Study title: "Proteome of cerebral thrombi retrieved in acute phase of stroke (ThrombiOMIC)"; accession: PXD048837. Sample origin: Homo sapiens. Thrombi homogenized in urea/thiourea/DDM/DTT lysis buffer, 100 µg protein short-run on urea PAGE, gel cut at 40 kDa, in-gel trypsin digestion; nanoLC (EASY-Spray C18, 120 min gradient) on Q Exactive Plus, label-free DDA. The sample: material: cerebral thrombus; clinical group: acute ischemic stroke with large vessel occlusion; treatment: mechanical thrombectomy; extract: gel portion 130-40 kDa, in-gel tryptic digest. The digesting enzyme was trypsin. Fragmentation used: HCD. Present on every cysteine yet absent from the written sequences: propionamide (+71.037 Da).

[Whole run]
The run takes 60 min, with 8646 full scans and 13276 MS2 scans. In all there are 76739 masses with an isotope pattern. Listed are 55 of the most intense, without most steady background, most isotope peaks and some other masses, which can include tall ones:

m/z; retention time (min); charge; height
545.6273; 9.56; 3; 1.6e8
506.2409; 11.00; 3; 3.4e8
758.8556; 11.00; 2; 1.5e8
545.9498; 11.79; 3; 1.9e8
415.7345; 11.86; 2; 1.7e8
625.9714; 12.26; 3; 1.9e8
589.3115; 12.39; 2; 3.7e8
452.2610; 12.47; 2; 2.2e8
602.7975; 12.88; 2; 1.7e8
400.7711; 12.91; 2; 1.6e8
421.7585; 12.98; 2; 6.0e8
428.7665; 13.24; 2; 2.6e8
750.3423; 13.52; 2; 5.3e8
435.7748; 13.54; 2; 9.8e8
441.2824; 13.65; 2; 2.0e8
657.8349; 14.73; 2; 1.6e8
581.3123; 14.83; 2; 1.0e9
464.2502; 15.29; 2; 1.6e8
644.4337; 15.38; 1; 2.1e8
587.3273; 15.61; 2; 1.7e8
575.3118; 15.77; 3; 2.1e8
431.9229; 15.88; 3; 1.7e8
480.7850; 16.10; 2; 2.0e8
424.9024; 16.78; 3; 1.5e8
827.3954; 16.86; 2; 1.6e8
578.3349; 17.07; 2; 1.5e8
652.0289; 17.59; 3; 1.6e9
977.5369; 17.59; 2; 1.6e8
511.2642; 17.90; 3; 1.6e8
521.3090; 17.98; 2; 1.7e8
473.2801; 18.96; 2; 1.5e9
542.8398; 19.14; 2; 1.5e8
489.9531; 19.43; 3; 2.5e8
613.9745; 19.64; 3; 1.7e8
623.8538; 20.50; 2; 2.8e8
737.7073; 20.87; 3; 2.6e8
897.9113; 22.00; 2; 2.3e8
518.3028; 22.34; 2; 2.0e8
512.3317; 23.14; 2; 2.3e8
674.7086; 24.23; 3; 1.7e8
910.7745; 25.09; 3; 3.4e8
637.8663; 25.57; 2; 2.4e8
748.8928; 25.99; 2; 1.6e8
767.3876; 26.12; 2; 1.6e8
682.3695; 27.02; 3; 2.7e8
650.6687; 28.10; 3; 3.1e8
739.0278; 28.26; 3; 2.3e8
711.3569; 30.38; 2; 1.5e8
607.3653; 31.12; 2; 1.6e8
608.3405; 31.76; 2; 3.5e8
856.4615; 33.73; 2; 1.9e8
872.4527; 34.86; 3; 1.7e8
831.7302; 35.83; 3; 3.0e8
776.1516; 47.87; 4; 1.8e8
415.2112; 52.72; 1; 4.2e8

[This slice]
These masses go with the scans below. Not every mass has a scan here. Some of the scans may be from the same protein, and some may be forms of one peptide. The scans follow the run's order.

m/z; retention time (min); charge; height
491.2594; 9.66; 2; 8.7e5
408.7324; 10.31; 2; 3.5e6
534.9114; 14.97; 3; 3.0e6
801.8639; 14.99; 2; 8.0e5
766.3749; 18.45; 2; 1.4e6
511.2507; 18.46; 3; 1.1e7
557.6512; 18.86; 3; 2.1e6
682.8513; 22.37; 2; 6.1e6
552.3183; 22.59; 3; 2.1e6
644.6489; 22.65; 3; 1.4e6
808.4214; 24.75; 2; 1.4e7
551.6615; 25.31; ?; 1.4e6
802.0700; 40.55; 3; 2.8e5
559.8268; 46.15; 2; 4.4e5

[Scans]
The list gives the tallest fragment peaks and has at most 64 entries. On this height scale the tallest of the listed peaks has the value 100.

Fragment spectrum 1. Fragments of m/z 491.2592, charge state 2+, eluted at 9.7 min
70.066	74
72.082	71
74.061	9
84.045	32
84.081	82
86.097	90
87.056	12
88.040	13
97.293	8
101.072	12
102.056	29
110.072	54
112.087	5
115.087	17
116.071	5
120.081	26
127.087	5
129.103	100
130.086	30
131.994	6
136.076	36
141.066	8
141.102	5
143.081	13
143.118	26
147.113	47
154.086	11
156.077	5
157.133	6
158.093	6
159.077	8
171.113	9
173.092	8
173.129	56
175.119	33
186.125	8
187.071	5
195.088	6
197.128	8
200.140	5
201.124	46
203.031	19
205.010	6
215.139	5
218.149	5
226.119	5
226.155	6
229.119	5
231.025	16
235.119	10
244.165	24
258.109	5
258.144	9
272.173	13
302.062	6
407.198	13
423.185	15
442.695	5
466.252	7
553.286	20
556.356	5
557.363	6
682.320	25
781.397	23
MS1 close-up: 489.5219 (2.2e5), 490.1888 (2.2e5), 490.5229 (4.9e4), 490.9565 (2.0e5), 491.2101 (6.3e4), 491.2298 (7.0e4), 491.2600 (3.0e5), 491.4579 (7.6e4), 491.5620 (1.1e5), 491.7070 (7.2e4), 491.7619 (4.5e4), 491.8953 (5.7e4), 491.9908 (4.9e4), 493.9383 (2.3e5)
Matched peaks: 70.07 P immonium; 72.08 V immonium; 84.05 E-H2O immonium; 86.10 L/I immonium; 102.06 E immonium; 110.07 H immonium; 112.09 R-NH3 immonium; 158.09 y1-NH3; 173.13 a2; 175.12 y1; 195.09 int(GH); 201.12 b2; 229.12 int(VE); 235.12 int(HP); 272.17 y2; 466.25 y4; 553.29 y5; 781.40 y7
Call: SLVESGHPR (85%) or something else (15%)

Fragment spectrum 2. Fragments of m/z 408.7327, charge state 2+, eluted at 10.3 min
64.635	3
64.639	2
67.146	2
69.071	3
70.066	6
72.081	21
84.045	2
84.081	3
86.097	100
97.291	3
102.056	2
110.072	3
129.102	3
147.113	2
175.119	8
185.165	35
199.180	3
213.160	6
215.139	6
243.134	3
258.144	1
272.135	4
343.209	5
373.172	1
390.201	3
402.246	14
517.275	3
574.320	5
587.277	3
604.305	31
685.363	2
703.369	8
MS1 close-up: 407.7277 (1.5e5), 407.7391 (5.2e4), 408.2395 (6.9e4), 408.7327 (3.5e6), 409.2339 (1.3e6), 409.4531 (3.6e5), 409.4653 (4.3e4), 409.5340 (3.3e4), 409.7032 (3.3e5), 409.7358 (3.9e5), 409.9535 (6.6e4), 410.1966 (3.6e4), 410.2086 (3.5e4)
Matched peaks: 72.08 V immonium; 86.10 L/I immonium; 175.12 y1; 185.17 a2; 213.16 b2; 272.14 y2-NH3; 402.25 y3; 517.28 y4; 587.28 y5-NH3; 604.31 y5; 685.36 y6-H2O; 703.37 y6
Call: LVSDINR (99%)

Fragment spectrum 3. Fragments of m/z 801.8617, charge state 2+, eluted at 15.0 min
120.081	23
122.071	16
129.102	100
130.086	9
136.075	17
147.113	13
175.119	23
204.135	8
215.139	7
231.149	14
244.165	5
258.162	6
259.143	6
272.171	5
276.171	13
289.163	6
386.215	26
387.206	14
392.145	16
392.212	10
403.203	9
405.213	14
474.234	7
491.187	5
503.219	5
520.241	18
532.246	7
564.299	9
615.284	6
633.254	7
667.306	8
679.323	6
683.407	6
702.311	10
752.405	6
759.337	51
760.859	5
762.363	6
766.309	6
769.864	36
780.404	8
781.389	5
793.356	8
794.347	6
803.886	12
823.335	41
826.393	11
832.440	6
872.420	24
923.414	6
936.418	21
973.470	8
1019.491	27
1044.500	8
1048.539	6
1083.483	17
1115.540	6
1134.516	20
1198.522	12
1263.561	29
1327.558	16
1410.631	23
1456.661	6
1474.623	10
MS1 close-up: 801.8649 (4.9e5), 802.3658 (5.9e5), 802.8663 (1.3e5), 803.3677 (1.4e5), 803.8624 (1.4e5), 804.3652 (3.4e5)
Matched peaks: 120.08 F immonium; 175.12 y1; 258.16 b2-H2O; 259.14 b2-NH3; 276.17 b2; 289.16 y2; 387.21 b3-H2O; 392.15 int(FED); 403.20 y3; 405.21 b3; 503.22 b4-NH3; 520.24 b4; 532.25 y4; 615.28 y5-CH4SO; 667.31 b5; 702.31 y6-CH4SO; 759.34 y7-CH4SO; 766.31 y6; 769.86 prec-CH4SO^2; 793.36 prec-NH3^2; 823.34 y7; 872.42 y8-CH4SO; 936.42 y8; 1019.49 y9-CH4SO; 1083.48 y9; 1134.52 y10-CH4SO; 1198.52 y10; 1263.56 y11-CH4SO; 1327.56 y11; 1410.63 y12-CH4SO; 1474.62 y12
Call: KFEDFLGSM(ox)ENNR (99%)

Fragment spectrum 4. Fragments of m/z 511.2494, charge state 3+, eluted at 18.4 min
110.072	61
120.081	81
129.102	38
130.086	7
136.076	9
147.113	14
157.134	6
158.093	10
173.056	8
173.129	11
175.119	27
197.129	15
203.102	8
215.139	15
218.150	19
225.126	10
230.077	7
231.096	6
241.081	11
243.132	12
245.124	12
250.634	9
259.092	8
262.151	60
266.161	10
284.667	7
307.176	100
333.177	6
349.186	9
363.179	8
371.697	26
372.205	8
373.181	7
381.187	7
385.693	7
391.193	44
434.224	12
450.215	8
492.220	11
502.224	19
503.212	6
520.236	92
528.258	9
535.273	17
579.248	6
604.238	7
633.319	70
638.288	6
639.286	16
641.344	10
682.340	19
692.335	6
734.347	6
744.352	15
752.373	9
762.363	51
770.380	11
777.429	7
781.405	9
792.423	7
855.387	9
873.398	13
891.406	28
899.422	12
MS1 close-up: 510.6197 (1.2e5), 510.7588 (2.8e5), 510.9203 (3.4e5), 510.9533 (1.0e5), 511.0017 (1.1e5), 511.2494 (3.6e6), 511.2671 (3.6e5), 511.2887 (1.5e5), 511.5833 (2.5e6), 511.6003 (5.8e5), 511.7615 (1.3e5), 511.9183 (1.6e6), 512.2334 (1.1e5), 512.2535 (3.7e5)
Matched peaks: 110.07 H immonium; 120.08 F immonium; 158.09 y1-NH3; 175.12 y1; 215.14 int(LE-CO); 231.10 int(EE-CO); 241.08 int(EE-H2O); 243.13 int(LE); 245.12 y2-NH3; 259.09 int(EE); 262.15 y2; 266.16 b2; 363.18 b3-H2O; 373.18 y3-H2O; 381.19 b3; 385.69 b6^2; 391.19 y3; 450.22 b7^2; 502.22 y4-H2O; 503.21 y4-NH3; 520.24 y4; 528.26 b4; 633.32 y5; 641.34 b5; 744.35 y6-H2O; 752.37 b6-H2O; 762.36 y6; 770.38 b6; 873.40 y7-H2O; 891.41 y7; 899.42 b7
Call: HKDFLEELEESR (99%)
Probably mixed in: NDASHLLVFTTDAK [z=3] - 147.11 y1; 218.15 y2; 230.08 b2; 333.18 y3; 434.22 y4; 535.27 y5; 638.29 b6; 682.34 y6; 781.41 y7

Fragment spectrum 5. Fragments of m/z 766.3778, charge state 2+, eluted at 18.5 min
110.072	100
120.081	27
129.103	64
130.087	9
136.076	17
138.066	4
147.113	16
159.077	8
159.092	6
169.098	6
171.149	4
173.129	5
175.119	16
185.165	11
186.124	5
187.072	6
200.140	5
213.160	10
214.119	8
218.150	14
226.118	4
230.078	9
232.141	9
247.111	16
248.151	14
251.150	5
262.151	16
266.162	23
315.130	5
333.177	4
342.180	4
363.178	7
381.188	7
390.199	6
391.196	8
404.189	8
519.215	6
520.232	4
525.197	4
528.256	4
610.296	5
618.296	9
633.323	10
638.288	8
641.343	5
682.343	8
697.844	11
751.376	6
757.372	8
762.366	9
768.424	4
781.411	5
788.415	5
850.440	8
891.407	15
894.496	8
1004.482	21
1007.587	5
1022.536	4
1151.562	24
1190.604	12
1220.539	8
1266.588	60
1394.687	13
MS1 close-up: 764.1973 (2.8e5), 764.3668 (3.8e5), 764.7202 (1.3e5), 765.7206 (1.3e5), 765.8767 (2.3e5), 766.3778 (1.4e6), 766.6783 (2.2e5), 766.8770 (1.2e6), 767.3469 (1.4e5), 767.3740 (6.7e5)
The same neutral mass as scan 4, in a different charge state and at about the same time. Recurring here: that scan's b5, y1, y2, y3, y4, y5, y6 and y7.
Matched peaks: 110.07 H immonium; 120.08 F immonium; 175.12 y1; 248.15 b2-H2O; 262.15 y2; 266.16 b2; 363.18 b3-H2O; 381.19 b3; 391.20 y3; 520.23 y4; 528.26 b4; 633.32 y5; 641.34 b5; 697.84 y11^2; 757.37 prec-H2O^2; 762.37 y6; 891.41 y7; 1004.48 y8; 1151.56 y9; 1266.59 y10; 1394.69 y11
Call: HKDFLEELEESR (90%)
Probably mixed in: NDASHLLVFTTDAK [z=2] - 147.11 y1; 218.15 y2; 230.08 b2; 333.18 y3; 638.29 b6; 682.34 y6; 751.38 b7; 781.41 y7; 850.44 b8; 894.50 y8

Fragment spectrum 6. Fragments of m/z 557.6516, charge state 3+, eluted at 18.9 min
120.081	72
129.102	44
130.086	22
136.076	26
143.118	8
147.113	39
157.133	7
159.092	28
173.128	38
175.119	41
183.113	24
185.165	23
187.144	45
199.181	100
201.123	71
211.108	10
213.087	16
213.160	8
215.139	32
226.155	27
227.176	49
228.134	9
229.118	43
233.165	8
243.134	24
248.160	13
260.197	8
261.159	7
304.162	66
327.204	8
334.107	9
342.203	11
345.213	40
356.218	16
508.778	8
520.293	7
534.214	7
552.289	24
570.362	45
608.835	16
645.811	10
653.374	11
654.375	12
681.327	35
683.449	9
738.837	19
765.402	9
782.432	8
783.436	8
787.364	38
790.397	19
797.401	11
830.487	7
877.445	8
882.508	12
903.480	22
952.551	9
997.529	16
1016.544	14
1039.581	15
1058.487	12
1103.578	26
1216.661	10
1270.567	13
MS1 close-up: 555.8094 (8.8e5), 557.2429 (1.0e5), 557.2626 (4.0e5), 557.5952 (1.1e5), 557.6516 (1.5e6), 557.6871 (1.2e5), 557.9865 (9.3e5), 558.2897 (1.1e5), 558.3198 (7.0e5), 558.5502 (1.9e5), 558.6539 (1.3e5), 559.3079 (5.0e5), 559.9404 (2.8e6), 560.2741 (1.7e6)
Matched peaks: 129.10 y1-H2O; 130.09 y1-NH3; 147.11 y1; 199.18 a2; 227.18 b2; 248.16 y2; 327.20 y3-H2O; 334.11 int(GEM(ox)); 342.20 int(LEV); 345.21 y3; 356.22 b3; 508.78 y9^2; 520.29 y10-CH4SO^2; 552.29 y10^2; 570.36 y5; 608.84 y11^2; 683.45 y6; 830.49 y7; 952.55 y9-CH4SO; 1016.54 y9; 1039.58 y10-CH4SO; 1103.58 y10; 1216.66 y11
Call: LLEVLSGEM(ox)LPKPTK (99%)

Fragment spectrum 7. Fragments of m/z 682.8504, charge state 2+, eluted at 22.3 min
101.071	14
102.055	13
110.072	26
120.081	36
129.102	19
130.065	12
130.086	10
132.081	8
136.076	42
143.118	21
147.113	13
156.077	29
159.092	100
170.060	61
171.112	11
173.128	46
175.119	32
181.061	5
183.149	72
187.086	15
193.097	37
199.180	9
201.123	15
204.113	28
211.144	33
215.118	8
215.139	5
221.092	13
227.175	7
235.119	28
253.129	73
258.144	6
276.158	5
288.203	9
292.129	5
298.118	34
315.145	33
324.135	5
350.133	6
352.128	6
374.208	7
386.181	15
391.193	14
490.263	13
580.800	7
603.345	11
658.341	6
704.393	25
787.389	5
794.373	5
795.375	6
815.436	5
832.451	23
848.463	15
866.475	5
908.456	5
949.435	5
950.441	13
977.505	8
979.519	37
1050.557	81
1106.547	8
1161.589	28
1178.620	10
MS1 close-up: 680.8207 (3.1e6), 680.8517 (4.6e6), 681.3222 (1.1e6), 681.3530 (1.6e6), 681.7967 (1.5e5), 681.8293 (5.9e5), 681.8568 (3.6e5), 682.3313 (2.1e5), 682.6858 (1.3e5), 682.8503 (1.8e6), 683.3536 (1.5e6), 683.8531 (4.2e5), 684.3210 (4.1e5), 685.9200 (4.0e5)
Matched peaks: 101.07 Q immonium; 102.06 E immonium; 120.08 F immonium; 159.09 W immonium; 175.12 y1; 298.12 b2-NH3; 315.15 b2; 386.18 b3; 391.19 y3; 490.26 y4; 580.80 y10-H2O^2; 603.35 y5; 704.39 y6; 832.45 y7; 979.52 y8; 1050.56 y9; 1161.59 y10-NH3; 1178.62 y10
Call: WQAFQTLVSER (99%)

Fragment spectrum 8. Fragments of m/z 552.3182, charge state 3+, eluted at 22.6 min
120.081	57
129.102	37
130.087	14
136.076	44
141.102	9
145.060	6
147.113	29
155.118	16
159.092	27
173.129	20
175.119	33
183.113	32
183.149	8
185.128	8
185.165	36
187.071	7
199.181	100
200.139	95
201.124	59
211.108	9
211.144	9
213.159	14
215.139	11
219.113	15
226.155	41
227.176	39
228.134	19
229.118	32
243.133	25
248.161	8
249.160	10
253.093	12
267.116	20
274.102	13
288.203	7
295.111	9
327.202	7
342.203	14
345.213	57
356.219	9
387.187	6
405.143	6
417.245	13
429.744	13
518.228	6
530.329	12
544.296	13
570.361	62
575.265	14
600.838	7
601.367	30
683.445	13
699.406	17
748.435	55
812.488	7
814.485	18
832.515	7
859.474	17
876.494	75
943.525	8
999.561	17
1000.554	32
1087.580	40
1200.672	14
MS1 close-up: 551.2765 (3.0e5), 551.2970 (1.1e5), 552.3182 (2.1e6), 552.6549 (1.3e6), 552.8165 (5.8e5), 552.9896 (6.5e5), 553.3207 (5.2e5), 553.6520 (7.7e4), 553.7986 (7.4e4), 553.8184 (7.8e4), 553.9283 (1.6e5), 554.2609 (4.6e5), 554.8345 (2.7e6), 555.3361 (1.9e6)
Compared with scan 6, the neutral mass is about 16.00 Da lighter. The peaks in common include scan 6's b2, b3, y1, y2, y3, y5 and y6. Shifted by that mass, divided by the ion's charge: that scan's y7 to 814.49, y9 to 1000.55, y10 to 1087.58, y10^2 to 544.30, y11 to 1200.67.
Matched peaks: 129.10 y1-H2O; 130.09 y1-NH3; 147.11 y1; 199.18 a2; 227.18 b2; 248.16 y2; 274.10 int(SGE); 327.20 y3-H2O; 342.20 int(LEV); 345.21 y3; 356.22 b3; 387.19 int(LSGE); 405.14 int(SGEM); 544.30 y10^2; 570.36 y5; 600.84 y11^2; 683.45 y6; 814.49 y7; 943.53 y8; 1000.55 y9; 1087.58 y10; 1200.67 y11
Call: LLEVLSGEMLPKPTK (99%)

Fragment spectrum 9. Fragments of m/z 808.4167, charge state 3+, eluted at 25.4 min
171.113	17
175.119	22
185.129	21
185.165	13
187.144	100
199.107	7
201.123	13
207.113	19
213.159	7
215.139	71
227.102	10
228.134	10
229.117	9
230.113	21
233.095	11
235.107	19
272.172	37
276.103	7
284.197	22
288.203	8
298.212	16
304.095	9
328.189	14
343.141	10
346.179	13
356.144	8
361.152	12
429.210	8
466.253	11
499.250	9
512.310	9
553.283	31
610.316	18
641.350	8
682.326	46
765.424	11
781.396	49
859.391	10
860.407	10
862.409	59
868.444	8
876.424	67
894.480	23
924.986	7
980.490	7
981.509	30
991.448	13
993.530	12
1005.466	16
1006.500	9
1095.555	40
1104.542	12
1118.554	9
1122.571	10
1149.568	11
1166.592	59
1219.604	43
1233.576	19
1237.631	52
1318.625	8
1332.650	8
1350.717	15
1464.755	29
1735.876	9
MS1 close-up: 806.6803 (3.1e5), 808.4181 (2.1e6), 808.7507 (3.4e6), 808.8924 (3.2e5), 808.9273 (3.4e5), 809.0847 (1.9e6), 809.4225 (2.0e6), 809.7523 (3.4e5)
Compared with scan 1, the neutral mass is about 1441.72 Da heavier. Recurring here: that scan's y1, y2, y4, y5 and y7.
Matched peaks: 175.12 y1; 185.13 int(LA); 185.17 int(LV-CO); 187.14 a2; 201.12 int(SL); 213.16 int(LV); 215.14 b2; 228.13 int(NL); 229.12 int(ID); 230.11 int(TQ); 233.10 int(MT); 272.17 y2; 343.14 int(MTQ-H2O); 346.18 b3; 361.15 int(MTQ); 466.25 y4; 553.28 y5; 610.32 y12-H2O^2; 682.33 y6; 781.40 y7; 868.44 y17^2; 894.48 y8; 924.99 y18^2; 980.49 y19-NH3^2; 981.51 y9; 1095.56 y10; 1149.57 y11-NH3; 1166.59 y11; 1237.63 y12; 1350.72 y13; 1464.76 y14; 1735.88 y17
Call: TLMTQIDGVNLAANSLVESGHPR (99%)

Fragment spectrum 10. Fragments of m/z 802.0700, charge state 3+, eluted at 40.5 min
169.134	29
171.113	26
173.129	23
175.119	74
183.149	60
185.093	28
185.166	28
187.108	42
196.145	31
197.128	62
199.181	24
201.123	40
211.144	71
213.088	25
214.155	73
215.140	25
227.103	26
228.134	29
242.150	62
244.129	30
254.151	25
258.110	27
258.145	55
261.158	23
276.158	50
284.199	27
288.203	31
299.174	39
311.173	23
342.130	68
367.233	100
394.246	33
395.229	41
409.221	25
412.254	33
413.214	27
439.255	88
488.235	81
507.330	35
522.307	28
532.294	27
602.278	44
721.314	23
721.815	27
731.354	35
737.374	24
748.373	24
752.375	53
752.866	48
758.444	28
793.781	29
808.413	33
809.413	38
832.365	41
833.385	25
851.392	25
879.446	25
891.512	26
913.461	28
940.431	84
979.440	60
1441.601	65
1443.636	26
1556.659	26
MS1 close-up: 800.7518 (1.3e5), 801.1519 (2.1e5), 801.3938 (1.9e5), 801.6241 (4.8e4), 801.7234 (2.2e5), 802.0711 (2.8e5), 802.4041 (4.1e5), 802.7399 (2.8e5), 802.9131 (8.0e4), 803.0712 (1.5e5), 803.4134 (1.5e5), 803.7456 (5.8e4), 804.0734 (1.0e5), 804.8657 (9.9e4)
Matched peaks: 214.16 a2; 242.15 b2; 258.15 y2-H2O; 276.16 y2; 284.20 int(LGI); 299.17 b3; 342.13 int(DPE); 394.25 b4-H2O; 395.23 b4-NH3; 412.25 b4; 439.26 int(PLLD); 488.24 y4; 507.33 b5-H2O; 602.28 y5; 721.31 y12^2; 721.82 y12^2 isotope; 832.37 y7; 940.43 y16^2; 979.44 y8; 1441.60 y12; 1556.66 y13
Call: QLGIIPLLDPEDVFTENPDEK with a sodium ion in place of a proton (+21.982 Da) (unlocalised) (90%)

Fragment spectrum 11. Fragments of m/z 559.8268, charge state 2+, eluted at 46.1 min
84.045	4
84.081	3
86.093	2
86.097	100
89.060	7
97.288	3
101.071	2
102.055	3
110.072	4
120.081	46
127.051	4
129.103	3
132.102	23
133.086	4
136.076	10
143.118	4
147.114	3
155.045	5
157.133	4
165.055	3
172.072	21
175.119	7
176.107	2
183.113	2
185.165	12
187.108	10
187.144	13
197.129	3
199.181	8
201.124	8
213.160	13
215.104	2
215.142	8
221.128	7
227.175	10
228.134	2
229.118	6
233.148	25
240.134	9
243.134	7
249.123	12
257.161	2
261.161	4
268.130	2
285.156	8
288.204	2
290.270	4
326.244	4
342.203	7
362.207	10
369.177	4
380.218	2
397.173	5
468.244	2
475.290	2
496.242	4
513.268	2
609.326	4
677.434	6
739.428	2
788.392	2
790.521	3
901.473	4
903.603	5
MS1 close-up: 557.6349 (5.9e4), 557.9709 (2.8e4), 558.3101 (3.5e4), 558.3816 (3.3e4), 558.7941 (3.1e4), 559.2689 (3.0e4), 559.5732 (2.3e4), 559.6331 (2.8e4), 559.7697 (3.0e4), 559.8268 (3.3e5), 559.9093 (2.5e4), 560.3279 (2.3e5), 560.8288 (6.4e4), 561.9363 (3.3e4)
Matched peaks: 84.05 E-H2O immonium; 86.10 L/I immonium; 102.06 E immonium; 120.08 F immonium; 132.10 y1; 155.05 b2-NH3; 172.07 b2; 185.17 int(VL-CO); 199.18 int(LL-CO); 201.12 int(EV-CO); 213.16 int(VL); 221.13 int(FT-CO); 227.18 int(LL); 228.13 int(NL); 229.12 int(EV); 233.15 y2; 243.13 int(LE); 249.12 int(FT); 257.16 a3; 261.16 int(LF); 268.13 b3-NH3; 285.16 b3; 326.24 int(VLL); 342.20 int(LEV); 362.21 y3-H2O; 380.22 y3; 397.17 b4-NH3; 475.29 y4-H2O; 496.24 b5-NH3; 513.27 b5; 609.33 b6-NH3; 739.43 b7
Call: GNLEVLLFTI (99%)

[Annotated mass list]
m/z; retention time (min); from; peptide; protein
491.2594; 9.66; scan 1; SLVESGHPR; SPTB
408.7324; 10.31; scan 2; LVSDINR; SPTB
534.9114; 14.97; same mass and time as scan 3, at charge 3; KFEDFLGSM(ox)ENNR; SPTB
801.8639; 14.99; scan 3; KFEDFLGSM(ox)ENNR; SPTB
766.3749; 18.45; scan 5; HKDFLEELEESR; SPTB
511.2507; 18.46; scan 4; HKDFLEELEESR; SPTB
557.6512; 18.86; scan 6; LLEVLSGEM(ox)LPKPTK; SPTB
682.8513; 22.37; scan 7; WQAFQTLVSER; SPTB
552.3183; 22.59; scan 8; LLEVLSGEMLPKPTK; SPTB
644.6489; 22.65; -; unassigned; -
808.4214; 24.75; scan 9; TLMTQIDGVNLAANSLVESGHPR; SPTB
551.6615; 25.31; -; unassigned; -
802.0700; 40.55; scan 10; QLGIIPLLDPEDVFTENPDEK, carrying a sodium ion in place of a proton (+21.982 Da) at an undetermined site; SPTB
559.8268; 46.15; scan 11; GNLEVLLFTI; SPTB (or a close relative)

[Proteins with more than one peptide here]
- Scans 1, 2, 3, 4, 5, 6, 7, 8, 9, 10 and 11: 9 peptides of Spectrin beta chain, erythrocytic (SPTB, P11277). These scans cover residues 91-105, 244-264, 360-369, 388-394, 785-796, 899-921, 936-946 and 1209-1221 of its 2137 residues. 1 of the peptides could also come from a close relative.